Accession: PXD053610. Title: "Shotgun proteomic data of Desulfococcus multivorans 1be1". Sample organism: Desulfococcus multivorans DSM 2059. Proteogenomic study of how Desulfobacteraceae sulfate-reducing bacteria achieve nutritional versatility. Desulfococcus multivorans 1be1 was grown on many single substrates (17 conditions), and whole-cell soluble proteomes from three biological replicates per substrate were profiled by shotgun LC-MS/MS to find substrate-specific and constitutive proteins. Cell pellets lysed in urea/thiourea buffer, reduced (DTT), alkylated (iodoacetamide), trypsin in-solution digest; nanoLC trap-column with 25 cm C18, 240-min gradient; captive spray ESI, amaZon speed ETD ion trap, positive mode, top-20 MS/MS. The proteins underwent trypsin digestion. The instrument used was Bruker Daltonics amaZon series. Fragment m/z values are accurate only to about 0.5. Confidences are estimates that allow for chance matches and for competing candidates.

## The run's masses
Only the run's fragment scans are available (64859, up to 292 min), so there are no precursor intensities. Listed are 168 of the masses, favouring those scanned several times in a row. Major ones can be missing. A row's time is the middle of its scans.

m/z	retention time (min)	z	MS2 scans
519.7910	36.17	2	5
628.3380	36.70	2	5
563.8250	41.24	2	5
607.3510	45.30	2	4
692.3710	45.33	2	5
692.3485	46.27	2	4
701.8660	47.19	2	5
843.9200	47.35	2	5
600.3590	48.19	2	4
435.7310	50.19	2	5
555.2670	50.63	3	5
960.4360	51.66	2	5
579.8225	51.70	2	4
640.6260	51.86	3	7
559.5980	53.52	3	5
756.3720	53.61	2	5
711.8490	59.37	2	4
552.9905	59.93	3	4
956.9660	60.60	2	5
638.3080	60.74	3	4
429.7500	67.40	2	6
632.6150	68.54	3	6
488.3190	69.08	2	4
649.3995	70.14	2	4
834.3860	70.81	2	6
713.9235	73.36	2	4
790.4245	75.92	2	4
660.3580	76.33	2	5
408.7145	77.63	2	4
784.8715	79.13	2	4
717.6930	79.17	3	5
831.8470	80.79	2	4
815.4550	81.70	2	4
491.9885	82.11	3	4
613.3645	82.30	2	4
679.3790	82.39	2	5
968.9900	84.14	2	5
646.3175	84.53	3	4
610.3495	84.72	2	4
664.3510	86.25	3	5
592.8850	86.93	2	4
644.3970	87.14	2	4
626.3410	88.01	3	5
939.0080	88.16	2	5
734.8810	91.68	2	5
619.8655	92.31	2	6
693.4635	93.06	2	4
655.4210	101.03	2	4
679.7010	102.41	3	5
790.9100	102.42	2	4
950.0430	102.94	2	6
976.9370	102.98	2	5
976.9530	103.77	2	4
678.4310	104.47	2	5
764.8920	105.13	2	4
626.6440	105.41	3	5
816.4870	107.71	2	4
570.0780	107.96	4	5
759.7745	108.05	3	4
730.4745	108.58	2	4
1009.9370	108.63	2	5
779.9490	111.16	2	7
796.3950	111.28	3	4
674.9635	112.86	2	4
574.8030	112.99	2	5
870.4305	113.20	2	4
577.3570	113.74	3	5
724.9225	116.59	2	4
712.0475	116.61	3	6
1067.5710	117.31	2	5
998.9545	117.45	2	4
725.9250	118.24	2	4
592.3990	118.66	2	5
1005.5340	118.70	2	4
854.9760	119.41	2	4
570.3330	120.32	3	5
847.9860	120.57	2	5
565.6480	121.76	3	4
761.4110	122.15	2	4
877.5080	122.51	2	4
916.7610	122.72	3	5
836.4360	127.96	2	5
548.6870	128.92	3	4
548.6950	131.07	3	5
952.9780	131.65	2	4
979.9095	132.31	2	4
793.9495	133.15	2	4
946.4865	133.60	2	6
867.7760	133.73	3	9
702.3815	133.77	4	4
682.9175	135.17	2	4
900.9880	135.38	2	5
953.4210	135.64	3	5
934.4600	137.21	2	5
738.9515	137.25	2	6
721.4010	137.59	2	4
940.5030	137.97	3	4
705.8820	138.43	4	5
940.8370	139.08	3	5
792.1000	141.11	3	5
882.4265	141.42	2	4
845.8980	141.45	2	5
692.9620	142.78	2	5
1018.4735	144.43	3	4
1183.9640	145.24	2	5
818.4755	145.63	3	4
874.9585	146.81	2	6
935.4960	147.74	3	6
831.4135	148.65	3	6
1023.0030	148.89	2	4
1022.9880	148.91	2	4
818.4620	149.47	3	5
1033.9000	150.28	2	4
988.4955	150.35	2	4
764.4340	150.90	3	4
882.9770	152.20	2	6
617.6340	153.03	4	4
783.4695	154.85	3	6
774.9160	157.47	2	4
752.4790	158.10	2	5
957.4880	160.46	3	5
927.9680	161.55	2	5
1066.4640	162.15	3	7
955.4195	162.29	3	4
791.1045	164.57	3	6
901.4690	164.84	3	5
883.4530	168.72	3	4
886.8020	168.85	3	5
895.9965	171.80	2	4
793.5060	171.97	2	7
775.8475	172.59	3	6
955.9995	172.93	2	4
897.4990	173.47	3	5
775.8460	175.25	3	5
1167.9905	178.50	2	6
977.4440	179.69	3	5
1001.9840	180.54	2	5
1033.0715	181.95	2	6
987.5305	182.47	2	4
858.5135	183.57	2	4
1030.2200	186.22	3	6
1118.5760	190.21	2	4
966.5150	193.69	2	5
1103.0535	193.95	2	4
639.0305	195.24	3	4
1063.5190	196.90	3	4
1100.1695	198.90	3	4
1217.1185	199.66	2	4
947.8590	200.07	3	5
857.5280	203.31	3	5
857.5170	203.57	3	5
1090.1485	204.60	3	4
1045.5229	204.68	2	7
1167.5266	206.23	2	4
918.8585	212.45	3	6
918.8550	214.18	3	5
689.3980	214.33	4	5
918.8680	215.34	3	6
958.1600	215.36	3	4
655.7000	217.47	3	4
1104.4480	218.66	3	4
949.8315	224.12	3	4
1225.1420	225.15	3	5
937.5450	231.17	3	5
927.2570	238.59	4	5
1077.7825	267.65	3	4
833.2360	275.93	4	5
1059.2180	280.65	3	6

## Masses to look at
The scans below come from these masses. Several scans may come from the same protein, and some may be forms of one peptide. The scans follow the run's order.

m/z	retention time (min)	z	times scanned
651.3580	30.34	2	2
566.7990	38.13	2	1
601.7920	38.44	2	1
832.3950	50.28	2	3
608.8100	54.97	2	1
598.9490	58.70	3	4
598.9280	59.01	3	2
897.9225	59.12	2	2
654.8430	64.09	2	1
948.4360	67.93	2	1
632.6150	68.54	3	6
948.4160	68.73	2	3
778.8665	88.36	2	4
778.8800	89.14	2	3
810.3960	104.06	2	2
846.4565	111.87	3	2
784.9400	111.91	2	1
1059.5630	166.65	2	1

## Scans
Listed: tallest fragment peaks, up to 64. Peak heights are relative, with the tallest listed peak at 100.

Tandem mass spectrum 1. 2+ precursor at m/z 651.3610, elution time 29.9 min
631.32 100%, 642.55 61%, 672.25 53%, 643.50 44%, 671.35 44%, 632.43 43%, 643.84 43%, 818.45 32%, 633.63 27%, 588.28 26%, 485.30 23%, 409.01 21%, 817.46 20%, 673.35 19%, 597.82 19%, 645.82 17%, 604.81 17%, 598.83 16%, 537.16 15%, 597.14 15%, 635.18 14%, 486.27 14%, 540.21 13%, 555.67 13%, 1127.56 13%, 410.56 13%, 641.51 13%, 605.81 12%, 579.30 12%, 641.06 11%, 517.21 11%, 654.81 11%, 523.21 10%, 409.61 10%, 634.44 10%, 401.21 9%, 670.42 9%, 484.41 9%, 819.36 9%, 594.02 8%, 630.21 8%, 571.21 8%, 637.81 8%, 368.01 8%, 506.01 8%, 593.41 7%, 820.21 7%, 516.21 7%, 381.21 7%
What each peak is: none
Best match: unknown

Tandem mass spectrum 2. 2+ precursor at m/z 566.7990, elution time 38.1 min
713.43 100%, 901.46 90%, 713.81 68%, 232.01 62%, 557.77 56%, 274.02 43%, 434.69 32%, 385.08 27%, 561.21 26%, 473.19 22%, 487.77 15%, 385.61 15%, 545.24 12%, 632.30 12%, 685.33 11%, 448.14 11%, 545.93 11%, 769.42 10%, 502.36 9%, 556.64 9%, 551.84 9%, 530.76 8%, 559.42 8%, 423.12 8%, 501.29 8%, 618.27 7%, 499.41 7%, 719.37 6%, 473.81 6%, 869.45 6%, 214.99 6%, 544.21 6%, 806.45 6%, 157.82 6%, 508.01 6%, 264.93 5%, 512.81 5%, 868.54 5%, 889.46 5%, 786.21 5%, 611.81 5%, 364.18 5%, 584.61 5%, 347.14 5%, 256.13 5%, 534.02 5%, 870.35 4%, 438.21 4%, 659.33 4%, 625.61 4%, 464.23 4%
What each peak is:
y2 +GR 232.01
y3 +D 347.14
y4 +T 448.14
y5 +I 561.21
y6 +A 632.30
y7 +H 769.42
y7++ 385.08
y8 +V 868.54
y8++ 434.69
b2 +TY 264.93
b3 +V 364.18
b4 +H 501.29
b6 +AI 685.33
b7 +T 786.21
b8 +D 901.46
y2-NH3 214.99
a4 473.19
prec-H2O++ 557.77
Best match: TYVHAITDGR
Probability: 0.99
Close rivals: n/a

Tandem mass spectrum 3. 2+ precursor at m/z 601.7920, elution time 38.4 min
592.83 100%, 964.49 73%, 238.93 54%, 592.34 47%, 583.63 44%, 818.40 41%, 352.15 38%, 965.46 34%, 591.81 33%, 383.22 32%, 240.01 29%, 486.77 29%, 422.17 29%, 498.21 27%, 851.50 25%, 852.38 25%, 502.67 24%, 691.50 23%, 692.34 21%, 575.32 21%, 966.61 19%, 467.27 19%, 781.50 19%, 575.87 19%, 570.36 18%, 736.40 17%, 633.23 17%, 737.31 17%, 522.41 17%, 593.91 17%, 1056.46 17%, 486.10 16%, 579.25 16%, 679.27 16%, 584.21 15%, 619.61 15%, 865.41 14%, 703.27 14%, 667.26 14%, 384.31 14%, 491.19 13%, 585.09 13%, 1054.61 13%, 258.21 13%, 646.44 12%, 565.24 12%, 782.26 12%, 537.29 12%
What each peak is:
y3 +FQK 422.17
y4 +D 537.29
y6 +AA 679.27
y7 +G 736.40
y8 +D 851.50
y9 +I 964.49
b2 +TH 238.93
b3 +I 352.15
b4 +D 467.27
b8 781.50
b10 +FQ 1056.46
y2-NH3 258.21
prec-H2O++ 592.83
y9 iso1 965.46
Best match: THIDGAADFQK
Probability: 0.99
Close rivals: n/a

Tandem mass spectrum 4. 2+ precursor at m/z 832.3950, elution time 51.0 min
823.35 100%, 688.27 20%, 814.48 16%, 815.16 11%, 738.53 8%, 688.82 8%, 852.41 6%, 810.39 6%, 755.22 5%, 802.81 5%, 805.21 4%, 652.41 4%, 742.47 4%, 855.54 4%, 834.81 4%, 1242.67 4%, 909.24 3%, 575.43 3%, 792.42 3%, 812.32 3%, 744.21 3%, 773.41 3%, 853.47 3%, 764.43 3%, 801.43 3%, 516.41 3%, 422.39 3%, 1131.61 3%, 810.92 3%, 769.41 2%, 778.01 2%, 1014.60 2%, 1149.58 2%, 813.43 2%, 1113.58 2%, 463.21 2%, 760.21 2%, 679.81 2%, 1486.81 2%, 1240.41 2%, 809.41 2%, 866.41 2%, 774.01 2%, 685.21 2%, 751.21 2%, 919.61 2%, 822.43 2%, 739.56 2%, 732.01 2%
What each peak is:
y3 +QFK 422.39
y6 +GFE 755.22
y7 +P 852.41
y9 +HC[Carbamidomethyl] 1149.58
y9++ 575.43
y11++ +PQ 688.27
y12++ +T 738.53
b6 652.41
b7 +C[Carbamidomethyl] 812.32
b8 +P 909.24
b10 +GF 1113.58
b11 +E 1242.67
y9-H2O 1131.61
prec-H2O++ 823.35
b7 iso1 813.43
y7 iso1 853.47
Best match: TSTPQHC[Carbamidomethyl]PGFEQFK
Probability: 0.99
Close rivals: n/a

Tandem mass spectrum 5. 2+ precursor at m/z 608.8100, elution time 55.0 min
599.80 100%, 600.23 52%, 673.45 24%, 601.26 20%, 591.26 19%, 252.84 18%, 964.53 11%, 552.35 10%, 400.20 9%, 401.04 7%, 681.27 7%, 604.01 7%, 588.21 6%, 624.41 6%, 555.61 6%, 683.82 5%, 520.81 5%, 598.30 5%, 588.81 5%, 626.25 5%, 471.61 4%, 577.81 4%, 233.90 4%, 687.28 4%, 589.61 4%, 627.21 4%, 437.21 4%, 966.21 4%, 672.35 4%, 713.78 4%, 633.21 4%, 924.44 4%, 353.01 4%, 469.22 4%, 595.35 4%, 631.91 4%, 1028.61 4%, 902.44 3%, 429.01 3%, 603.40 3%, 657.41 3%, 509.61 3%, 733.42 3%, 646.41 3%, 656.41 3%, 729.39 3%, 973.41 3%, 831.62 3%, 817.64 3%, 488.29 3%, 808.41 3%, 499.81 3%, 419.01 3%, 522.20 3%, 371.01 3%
What each peak is:
y4 488.29
y8 964.53
b2 +DH 252.84
b3 +F 400.20
b6 +SEI 729.39
b4-H2O 469.22
b5-H2O 598.30
prec-H2O++ 599.80
Best match: DHFSEINNLK
Probability: 0.45
Close rivals: n/a

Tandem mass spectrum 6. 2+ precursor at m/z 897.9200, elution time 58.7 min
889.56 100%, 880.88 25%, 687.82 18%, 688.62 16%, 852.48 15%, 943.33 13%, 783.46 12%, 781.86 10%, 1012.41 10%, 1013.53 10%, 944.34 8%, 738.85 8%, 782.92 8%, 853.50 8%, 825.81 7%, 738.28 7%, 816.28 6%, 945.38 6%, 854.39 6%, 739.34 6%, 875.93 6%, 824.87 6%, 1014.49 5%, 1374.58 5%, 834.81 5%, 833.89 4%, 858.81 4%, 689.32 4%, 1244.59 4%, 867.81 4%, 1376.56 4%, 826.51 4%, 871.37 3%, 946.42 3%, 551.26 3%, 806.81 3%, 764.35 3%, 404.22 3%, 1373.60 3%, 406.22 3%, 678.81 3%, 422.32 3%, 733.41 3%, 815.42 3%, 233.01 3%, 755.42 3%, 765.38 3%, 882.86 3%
Against scan 4, this peptide measures about 131.05 Da heavier. Recurring here: scan 4's y3, y6, y7 and y11++. Shifted by that mass: scan 4's b6 to 783.46 (b7 here), b7 to 943.33 (b8 here), b10 to 1244.59 (b11 here), b11 to 1373.60 (b12 here).
What each peak is:
y3 +QFK 422.32
y4 +E 551.26
y6 +GF 755.42
y7 +P 852.48
y8 +C[Carbamidomethyl] 1012.41
y11 +PQH 1374.58
y11++ 687.82
y13++ +ST 781.86
b2 +MT 233.01
b7 783.46
b8 +C[Carbamidomethyl] 943.33
b11 +PGF 1244.59
b12 +E 1373.60
y3-H2O 404.22
y7 iso1 853.50
b8 iso1 944.34
Best match: MTSTPQHC[Carbamidomethyl]PGFEQFK
Probability: 0.99
Close rivals: n/a

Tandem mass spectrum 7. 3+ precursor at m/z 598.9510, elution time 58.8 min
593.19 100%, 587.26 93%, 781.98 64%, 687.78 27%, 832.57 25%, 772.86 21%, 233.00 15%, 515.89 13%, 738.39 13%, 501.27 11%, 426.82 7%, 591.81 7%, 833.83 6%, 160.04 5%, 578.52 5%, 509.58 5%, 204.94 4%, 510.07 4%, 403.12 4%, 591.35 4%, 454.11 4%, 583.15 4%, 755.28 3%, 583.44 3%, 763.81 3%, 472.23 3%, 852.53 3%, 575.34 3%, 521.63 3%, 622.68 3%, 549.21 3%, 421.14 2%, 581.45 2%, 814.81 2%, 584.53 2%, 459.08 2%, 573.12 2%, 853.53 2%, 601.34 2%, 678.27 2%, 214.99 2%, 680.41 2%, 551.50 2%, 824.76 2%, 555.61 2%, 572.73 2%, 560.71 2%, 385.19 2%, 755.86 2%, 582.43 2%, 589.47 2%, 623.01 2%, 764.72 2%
The same neutral mass as scan 6, at another charge and at about the same time. Shared peaks include that scan's b2, y6, y7 and y13++.
What each peak is:
y6 755.28
y7 +P 852.53
y9++ +HC[Carbamidomethyl] 575.34
y13++ 781.98
y14++ +T 832.57
b2 +MT 233.00
b4 +ST 421.14
b8++ 472.23
b11++ +PGF 622.68
y13-H2O++ 772.86
b4-H2O 403.12
y11++ or b12++ 687.78
y12++ or y6-NH3 738.39
prec-H2O+++ 593.19
Best match: MTSTPQHC[Carbamidomethyl]PGFEQFK
Probability: 0.99
Close rivals: n/a

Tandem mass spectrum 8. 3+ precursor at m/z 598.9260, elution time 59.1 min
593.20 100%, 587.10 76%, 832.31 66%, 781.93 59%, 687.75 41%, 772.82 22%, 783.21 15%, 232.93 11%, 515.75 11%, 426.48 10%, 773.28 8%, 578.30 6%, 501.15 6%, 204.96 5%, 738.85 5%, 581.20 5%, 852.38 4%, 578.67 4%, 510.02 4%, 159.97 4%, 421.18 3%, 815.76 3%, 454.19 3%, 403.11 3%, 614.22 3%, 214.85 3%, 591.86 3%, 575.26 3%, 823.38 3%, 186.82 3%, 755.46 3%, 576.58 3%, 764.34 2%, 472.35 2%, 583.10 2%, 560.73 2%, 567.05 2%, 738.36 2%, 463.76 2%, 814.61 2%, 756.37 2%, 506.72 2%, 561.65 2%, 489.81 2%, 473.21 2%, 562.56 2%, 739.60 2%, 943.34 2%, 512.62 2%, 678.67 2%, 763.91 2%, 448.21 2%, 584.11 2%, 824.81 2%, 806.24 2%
The same neutral mass as scan 6, at another charge and at about the same time. Recurring here: scan 6's b2, b7, b8, y6, y7 and y13++.
What each peak is:
y6 755.46
y7 +P 852.38
y9++ +HC[Carbamidomethyl] 575.26
y13++ 781.93
y14++ +T 832.31
b2 +MT 232.93
b4 +ST 421.18
b7 +PQH 783.21
b8 +C[Carbamidomethyl] 943.34
b8++ 472.35
y13-H2O++ 772.82
y13-H2O+++ 515.75
b4-H2O 403.11
a2 204.96
y7++ or y10+++ 426.48
y11++ or b12++ 687.75
prec-H2O+++ 593.20
Best match: MTSTPQHC[Carbamidomethyl]PGFEQFK
Probability: 0.99
Close rivals: n/a

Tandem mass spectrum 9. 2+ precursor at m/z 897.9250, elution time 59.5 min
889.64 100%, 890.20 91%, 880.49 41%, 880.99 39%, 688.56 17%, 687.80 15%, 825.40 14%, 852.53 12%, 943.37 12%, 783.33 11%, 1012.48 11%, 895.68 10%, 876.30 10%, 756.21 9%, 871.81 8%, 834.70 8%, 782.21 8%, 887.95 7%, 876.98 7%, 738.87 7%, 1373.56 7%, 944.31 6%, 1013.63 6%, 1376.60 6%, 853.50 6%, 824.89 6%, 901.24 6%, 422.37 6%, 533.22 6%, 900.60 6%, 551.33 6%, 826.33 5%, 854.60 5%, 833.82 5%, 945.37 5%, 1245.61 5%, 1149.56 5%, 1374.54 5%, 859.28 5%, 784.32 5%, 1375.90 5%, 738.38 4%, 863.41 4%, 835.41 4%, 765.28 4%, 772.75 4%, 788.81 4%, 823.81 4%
The same precursor as scan 6. The peaks in common include that scan's b7, b8, b12, y3, y4, y7, y8 and y11++.
What each peak is:
y3 +QFK 422.37
y4 +E 551.33
y7 +PGF 852.53
y8 +C[Carbamidomethyl] 1012.48
y9 +H 1149.56
y11++ +PQ 687.80
b7 783.33
b8 +C[Carbamidomethyl] 943.37
b12 1373.56
y4-H2O 533.22
y7-NH3 835.41
b7-H2O 765.28
b7 iso1 784.32
y7 iso1 853.50
b8 iso1 944.31
y8 iso1 1013.63
Best match: MTSTPQHC[Carbamidomethyl]PGFEQFK
Probability: 0.99
Close rivals: n/a

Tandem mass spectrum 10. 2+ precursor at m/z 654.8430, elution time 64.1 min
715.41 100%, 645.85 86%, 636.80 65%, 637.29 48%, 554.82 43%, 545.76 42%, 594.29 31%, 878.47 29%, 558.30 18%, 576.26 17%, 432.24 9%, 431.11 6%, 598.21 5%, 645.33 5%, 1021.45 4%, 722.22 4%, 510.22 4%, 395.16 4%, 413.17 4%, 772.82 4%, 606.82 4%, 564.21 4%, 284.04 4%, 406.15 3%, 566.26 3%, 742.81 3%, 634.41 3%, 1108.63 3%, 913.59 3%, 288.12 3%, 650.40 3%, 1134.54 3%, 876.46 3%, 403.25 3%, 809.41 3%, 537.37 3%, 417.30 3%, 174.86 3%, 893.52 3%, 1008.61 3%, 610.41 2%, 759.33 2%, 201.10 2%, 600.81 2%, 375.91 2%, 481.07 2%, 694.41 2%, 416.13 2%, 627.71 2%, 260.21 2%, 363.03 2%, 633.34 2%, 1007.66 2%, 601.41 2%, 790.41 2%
What each peak is:
y2 +LR 288.12
y3 +Q 416.13
y6 +PTT 715.41
y7 +Y 878.47
y9 +TE 1108.63
y9++ 554.82
b2 +LS 201.10
b5 +TEY 594.29
b8 +PTT 893.52
b9 +Q 1021.45
b10 +L 1134.54
y5-NH3 601.41
y9-H2O++ 545.76
b4-H2O 413.17
b5-H2O 576.26
a4 403.25
a5 566.26
prec-H2O++ 645.85
Best match: LSTEYPTTQLR
Probability: 0.99
Close rivals: n/a

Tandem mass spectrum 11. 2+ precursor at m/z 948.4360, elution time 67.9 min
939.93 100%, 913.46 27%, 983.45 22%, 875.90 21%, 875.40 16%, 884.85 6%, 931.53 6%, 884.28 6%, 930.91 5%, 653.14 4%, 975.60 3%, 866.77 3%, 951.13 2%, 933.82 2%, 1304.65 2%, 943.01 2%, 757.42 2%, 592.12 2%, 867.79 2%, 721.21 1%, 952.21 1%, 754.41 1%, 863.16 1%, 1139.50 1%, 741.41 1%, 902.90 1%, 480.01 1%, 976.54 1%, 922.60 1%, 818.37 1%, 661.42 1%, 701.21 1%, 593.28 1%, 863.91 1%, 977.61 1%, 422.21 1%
What each peak is:
y7 913.46
y10++ +EFD 653.14
y14++ 884.28
b8 983.45
Best match: EIFSDEFDRPHTC[Carbamidomethyl]DK
Probability: 0.99
Close rivals: n/a

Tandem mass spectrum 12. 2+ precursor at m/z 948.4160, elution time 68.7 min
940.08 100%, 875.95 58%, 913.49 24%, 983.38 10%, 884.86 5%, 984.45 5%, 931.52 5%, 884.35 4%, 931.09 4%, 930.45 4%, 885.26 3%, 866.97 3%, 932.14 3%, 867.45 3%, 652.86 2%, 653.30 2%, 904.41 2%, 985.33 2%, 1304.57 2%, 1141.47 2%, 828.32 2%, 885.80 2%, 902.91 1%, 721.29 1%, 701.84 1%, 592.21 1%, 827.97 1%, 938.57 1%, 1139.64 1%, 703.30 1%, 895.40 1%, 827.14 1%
Same precursor as scan 11. Shared peaks include scan 11's b8, y7 and y10++.
What each peak is:
y7 913.49
y10++ +EFD 652.86
b8 983.38
b8 iso1 984.45
Best match: EIFSDEFDRPHTC[Carbamidomethyl]DK
Probability: 0.90
Close rivals: n/a

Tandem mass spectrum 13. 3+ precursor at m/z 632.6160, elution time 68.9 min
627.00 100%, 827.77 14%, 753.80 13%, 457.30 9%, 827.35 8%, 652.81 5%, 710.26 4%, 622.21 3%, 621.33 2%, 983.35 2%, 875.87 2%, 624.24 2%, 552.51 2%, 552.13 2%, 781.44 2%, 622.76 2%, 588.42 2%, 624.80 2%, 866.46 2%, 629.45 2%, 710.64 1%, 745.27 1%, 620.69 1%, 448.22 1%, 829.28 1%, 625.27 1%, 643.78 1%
What each peak is:
y7++ 457.30
y10++ +EFD 652.81
y11++ +D 710.26
y12++ +S 753.80
y13++ +F 827.77
b8 983.35
prec-H2O+++ 627.00
Best match: EIFSDEFDRPHTC[Carbamidomethyl]DK
Probability: 0.90
Close rivals: n/a

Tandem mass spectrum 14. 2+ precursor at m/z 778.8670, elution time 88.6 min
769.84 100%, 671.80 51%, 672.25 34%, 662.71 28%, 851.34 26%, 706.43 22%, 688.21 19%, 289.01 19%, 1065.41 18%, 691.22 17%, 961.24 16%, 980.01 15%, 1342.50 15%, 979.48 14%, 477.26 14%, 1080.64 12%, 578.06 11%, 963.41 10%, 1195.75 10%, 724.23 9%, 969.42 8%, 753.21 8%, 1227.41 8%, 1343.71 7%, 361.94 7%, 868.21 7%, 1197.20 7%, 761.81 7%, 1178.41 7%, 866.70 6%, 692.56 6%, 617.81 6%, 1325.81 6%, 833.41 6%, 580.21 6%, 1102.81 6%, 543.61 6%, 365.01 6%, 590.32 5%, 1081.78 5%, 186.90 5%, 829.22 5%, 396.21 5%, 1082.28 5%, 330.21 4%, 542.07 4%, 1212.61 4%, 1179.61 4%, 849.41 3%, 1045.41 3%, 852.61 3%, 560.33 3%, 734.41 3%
What each peak is:
y6 590.32
y7 +T 691.22
y8 +C[Carbamidomethyl] 851.34
y9 +Q 979.48
y11 +FT 1227.41
y12 +D 1342.50
y12++ 671.80
b3 +TID 330.21
b5 +FT 578.06
b6 +Q 706.43
b10 1195.75
y8-H2O 833.41
b5-H2O 560.33
b6-H2O 688.21
b7-NH3 849.41
b10-NH3 1178.41
y5 or b4 477.26
y10 or b9 1080.64
prec-H2O++ 769.84
Best match: TIDFTQC[Carbamidomethyl]TLDGSAK
Probability: 0.99
Close rivals: n/a

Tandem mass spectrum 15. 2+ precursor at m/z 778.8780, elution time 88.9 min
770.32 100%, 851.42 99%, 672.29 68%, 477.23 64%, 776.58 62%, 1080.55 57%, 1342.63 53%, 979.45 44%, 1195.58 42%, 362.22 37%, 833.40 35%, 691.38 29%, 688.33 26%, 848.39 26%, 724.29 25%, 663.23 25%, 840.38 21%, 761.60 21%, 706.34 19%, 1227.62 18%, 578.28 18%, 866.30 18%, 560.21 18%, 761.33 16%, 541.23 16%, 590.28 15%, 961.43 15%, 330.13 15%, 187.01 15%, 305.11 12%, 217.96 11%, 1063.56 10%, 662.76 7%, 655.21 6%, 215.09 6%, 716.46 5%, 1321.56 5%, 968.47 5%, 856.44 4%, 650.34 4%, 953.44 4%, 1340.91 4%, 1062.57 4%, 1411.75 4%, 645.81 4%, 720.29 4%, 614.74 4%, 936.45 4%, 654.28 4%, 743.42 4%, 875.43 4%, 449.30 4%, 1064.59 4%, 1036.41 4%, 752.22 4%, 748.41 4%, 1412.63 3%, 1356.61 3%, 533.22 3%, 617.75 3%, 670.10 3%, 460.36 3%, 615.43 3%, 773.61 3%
Same precursor as scan 14 and at about the same time. The peaks in common include scan 14's b10, y6, y7, y8, y9, y11, y12 and y12++.
What each peak is:
y3 +SAK 305.11
y4 +G 362.22
y6 +LD 590.28
y7 +T 691.38
y8 +C[Carbamidomethyl] 851.42
y9 +Q 979.45
y10 +T 1080.55
y10++ 541.23
y11 +F 1227.62
y12 +D 1342.63
y12++ 672.29
b2 +TI 215.09
b3 +D 330.13
b5 +FT 578.28
b6 +Q 706.34
b7 +C[Carbamidomethyl] 866.30
b10 +TLD 1195.58
y9-H2O 961.43
b5-H2O 560.21
b6-H2O 688.33
b7-H2O 848.39
b12-H2O 1321.56
a2 187.01
a4 449.30
y5 or b4 477.23
b9-NH3 or y10-NH3 1063.56
prec-H2O++ 770.32
Best match: TIDFTQC[Carbamidomethyl]TLDGSAK
Probability: 0.99
Close rivals: n/a

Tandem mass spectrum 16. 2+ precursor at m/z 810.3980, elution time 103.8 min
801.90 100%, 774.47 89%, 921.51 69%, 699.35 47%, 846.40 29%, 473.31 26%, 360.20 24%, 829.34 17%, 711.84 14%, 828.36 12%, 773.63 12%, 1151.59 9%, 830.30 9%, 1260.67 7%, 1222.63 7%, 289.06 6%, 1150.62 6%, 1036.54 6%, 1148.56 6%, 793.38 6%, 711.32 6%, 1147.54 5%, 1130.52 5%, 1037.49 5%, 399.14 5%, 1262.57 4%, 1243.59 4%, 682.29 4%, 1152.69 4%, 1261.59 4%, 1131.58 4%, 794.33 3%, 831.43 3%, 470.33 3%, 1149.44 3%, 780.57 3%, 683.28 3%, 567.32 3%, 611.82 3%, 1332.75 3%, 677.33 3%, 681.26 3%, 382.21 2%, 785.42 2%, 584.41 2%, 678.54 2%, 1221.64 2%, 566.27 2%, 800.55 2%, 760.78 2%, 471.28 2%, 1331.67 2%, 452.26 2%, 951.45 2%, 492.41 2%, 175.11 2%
What each peak is:
y1 +R 175.11
y2 +N 289.06
y3 +A 360.20
y4 +I 473.31
y6 +GF 677.33
y7 +P 774.47
y8 +F 921.51
y9 +D 1036.54
y10 +N 1150.62
y11 +A 1221.64
y13++ +AE 711.84
b4 399.14
b5 +A 470.33
b6 +N 584.41
b7 +D 699.35
b8 +F 846.40
b11 +PGF 1147.54
b12 +I 1260.67
b13 +A 1331.67
y12-H2O 1332.75
b4-NH3 382.21
b5-H2O 452.26
b6-H2O 566.27
b6-NH3 567.32
b7-H2O 681.26
b7-NH3 682.29
b8-H2O 828.36
b8-NH3 829.34
b11-NH3 1130.52
b12-NH3 1243.59
b8-NH3 iso1 830.30
y9 iso1 1037.49
b11-NH3 iso1 1131.58
b12 iso1 1261.59
Best match: TPAEANDFPGFIANR
Probability: 0.99
Close rivals: n/a

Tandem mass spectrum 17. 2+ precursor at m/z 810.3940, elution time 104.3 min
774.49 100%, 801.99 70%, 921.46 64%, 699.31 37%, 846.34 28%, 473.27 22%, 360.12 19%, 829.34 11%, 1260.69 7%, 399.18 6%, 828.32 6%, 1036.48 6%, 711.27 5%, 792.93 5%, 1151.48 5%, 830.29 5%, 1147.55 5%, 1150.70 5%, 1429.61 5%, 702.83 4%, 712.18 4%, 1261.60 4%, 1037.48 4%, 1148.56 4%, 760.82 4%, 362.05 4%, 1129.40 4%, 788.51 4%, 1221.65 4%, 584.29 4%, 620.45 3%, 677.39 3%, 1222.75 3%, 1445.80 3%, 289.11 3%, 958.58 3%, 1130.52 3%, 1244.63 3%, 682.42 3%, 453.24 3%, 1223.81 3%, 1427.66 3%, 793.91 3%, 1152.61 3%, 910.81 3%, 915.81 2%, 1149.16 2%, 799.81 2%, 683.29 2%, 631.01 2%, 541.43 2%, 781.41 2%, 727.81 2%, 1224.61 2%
Same precursor as scan 16. The peaks in common include that scan's y3, y4, y6, y7, y8, y9, y10 and y11.
What each peak is:
y2 +NR 289.11
y3 +A 360.12
y4 +I 473.27
y5 +F 620.45
y6 +G 677.39
y7 +P 774.49
y8 +F 921.46
y9 +D 1036.48
y10 +N 1150.70
y11 +A 1221.65
b4 399.18
b6 +AN 584.29
b7 +D 699.31
b8 +F 846.34
b11 +PGF 1147.55
b12 +I 1260.69
b14 +AN 1445.80
b8-H2O 828.32
b8-NH3 829.34
b11-H2O 1129.40
b14-H2O 1427.66
b8-NH3 iso1 830.29
y9 iso1 1037.48
b11 iso1 1148.56
y11 iso1 1222.75
b12 iso1 1261.60
Best match: TPAEANDFPGFIANR
Probability: 0.99
Close rivals: n/a

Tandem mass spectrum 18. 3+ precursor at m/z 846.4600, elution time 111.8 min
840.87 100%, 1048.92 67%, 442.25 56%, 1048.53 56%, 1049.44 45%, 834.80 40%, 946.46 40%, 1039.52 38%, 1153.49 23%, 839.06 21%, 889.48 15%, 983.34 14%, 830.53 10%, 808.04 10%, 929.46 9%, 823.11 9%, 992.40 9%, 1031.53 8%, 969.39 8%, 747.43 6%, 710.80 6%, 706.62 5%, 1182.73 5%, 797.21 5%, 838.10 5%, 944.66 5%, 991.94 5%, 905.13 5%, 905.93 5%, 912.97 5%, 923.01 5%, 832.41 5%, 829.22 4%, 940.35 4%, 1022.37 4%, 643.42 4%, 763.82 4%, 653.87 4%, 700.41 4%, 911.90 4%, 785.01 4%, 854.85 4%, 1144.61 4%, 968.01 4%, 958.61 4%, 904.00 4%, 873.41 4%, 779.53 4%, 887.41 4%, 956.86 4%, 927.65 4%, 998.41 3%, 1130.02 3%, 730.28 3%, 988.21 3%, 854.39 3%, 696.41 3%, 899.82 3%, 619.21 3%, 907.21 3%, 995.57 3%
What each peak is:
y4 442.25
y8 830.53
y10 +SN 1031.53
b11++ 653.87
b15++ 854.39
b16++ +T 905.13
b18++ +SS 992.40
b19++ +I 1048.92
b21++ +PI 1153.49
b19-H2O++ 1039.52
a8 929.46
prec-H2O+++ 840.87
Best match: ELDDVC[Carbamidomethyl]KPHVILSSNTSSIPIGR
Probability: 0.99
Close rivals: n/a

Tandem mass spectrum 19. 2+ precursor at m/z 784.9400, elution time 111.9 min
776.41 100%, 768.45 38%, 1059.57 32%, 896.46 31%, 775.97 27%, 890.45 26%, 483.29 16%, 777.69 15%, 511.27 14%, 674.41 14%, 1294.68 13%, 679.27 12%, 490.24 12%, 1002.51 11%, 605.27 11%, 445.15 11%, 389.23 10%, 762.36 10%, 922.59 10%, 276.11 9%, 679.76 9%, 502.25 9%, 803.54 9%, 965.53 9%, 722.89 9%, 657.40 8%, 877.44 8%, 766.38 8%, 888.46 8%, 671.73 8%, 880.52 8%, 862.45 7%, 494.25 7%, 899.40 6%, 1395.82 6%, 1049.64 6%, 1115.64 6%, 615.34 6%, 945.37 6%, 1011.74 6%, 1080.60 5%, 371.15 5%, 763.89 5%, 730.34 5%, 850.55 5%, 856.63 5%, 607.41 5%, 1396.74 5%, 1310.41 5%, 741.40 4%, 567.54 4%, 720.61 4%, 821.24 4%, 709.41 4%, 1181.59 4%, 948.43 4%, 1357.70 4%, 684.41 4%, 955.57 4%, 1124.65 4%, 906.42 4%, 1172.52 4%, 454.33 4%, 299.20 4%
What each peak is:
y4 445.15
y5 +G 502.25
y6 +L 615.34
y7 +D 730.34
y9 +SA 888.46
y10 +G 945.37
y11 +G 1002.51
y12 +I 1115.64
b4 454.33
b5 +I 567.54
b8 +GGS 768.45
b12 1124.65
b6-NH3 607.41
b11-H2O 1049.64
prec-H2O++ 776.41
Best match: ILNLIGGSADLGPSNK
Probability: 0.99
Close rivals: n/a

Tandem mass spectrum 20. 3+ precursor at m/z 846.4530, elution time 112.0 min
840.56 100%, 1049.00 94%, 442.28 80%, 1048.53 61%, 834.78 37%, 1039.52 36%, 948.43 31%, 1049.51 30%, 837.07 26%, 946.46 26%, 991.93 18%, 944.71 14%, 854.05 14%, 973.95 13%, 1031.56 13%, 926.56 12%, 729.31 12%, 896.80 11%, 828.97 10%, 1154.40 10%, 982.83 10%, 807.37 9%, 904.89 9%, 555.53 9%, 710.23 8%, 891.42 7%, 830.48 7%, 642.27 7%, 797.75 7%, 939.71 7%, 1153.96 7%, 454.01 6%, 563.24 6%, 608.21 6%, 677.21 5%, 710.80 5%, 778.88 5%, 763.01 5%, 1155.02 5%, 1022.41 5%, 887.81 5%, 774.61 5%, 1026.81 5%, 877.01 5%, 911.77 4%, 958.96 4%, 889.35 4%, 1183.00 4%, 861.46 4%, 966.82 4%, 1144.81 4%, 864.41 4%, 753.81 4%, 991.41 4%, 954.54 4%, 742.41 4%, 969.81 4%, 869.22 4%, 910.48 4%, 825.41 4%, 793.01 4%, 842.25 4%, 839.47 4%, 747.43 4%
Same precursor as scan 18 and at about the same time. Recurring here: scan 18's b16++, b18++, b19++, y4, y8 and y10.
What each peak is:
y4 442.28
y5 +I 555.53
y6 +S 642.27
y7 +S 729.31
y8 +T 830.48
y9 +N 944.71
y10 +S 1031.56
y16++ 839.47
b12++ 710.23
b16++ 904.89
b17++ +S 948.43
b18++ +S 991.93
b19++ +I 1049.00
y9-H2O 926.56
b19-H2O++ 1039.52
prec-H2O+++ 840.56
Best match: ELDDVC[Carbamidomethyl]KPHVILSSNTSSIPIGR
Probability: 0.90
Close rivals: n/a

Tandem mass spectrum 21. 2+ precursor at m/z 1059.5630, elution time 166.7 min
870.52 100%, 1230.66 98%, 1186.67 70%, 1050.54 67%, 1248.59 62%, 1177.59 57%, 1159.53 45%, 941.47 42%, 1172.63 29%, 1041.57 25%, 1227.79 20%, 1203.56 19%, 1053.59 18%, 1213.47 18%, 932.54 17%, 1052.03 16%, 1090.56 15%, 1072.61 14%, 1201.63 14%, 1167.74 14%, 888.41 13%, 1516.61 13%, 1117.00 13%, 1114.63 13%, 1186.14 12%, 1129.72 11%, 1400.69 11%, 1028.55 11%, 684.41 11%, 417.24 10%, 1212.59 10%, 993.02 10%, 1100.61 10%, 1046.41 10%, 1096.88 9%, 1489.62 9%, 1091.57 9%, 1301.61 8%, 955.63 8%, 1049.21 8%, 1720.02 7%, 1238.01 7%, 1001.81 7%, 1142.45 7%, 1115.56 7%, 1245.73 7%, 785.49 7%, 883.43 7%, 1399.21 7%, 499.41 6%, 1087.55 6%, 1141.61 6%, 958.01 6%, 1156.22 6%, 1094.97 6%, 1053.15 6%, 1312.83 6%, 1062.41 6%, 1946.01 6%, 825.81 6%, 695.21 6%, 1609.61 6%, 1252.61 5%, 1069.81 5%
What each peak is:
y3 +LER 417.24
y8 870.52
y9 +A 941.47
y10 +S 1028.55
y11 +T 1129.72
y12 +G 1186.67
y17 1720.02
b7 684.41
b8 +T 785.49
b9 +F 932.54
b11 +GT 1090.56
b12 +S 1177.59
b13 +A 1248.59
b16 +PGS 1489.62
y4-NH3 499.41
y20-H2O++ 993.02
b11-H2O 1072.61
b12-H2O 1159.53
b13-H2O 1230.66
prec-H2O++ 1050.54
b11 iso1 1091.57
Best match: DAVIGIDTFGTSAPGSLVLER
Probability: 0.99
Close rivals: n/a

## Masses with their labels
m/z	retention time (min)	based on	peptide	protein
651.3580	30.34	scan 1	unlabelled	-
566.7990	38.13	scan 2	TYVHAITDGR	gpmI
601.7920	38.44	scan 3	THIDGAADFQK	Transketolase (S7V2M4)
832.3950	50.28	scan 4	TSTPQHC[Carbamidomethyl]PGFEQFK	Uncharacterized protein (S7TQP3)
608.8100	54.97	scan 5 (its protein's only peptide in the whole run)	DHFSEINNLK (only a guess)	pyrB, if the peptide is right (rests on one peptide)
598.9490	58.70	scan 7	MTSTPQHC[Carbamidomethyl]PGFEQFK	Uncharacterized protein (S7TQP3)
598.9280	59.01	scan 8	MTSTPQHC[Carbamidomethyl]PGFEQFK	Uncharacterized protein (S7TQP3)
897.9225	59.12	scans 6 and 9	MTSTPQHC[Carbamidomethyl]PGFEQFK	Uncharacterized protein (S7TQP3)
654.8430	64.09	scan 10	LSTEYPTTQLR	gpmI
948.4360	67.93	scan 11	EIFSDEFDRPHTC[Carbamidomethyl]DK	Uncharacterized protein (S7TQP3)
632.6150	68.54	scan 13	EIFSDEFDRPHTC[Carbamidomethyl]DK	Uncharacterized protein (S7TQP3)
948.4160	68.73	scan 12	EIFSDEFDRPHTC[Carbamidomethyl]DK	Uncharacterized protein (S7TQP3)
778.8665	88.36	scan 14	TIDFTQC[Carbamidomethyl]TLDGSAK	Uncharacterized protein (S7TQP3)
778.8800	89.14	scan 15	TIDFTQC[Carbamidomethyl]TLDGSAK	Uncharacterized protein (S7TQP3)
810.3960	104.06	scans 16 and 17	TPAEANDFPGFIANR	3-hydroxyacyl-CoA dehydrogenase NAD-binding protein (S7TP54)
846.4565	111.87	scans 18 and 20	ELDDVC[Carbamidomethyl]KPHVILSSNTSSIPIGR	3-hydroxyacyl-CoA dehydrogenase NAD-binding protein (S7TP54)
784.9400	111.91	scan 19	ILNLIGGSADLGPSNK	Transketolase (S7V2M4)
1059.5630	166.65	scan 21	DAVIGIDTFGTSAPGSLVLER	Transketolase (S7V2M4)

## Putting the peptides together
- Scans 2 and 10: 2 peptides of 2,3-bisphosphoglycerate-independent phosphoglycerate mutase (gpmI, S7URB5). These scans cover residues 52-62 and 160-169 of its 528 residues.
- Scans 3, 19 and 21: 3 peptides of Transketolase (dsmv_0318, S7V2M4). These scans cover residues 379-405 and 636-656 of its 674 residues.
- Scans 4, 6, 7, 8, 9, 11, 12, 13, 14 and 15: 4 peptides of Uncharacterized protein (dsmv_0395, S7TQP3). These scans cover residues 1-15, 32-46 and 50-63 of its 68 residues.
- Scans 16, 17, 18 and 20: 2 peptides of 3-hydroxyacyl-CoA dehydrogenase NAD-binding protein (dsmv_0422, S7TP54). These scans cover residues 103-125 and 177-191 of its 283 residues.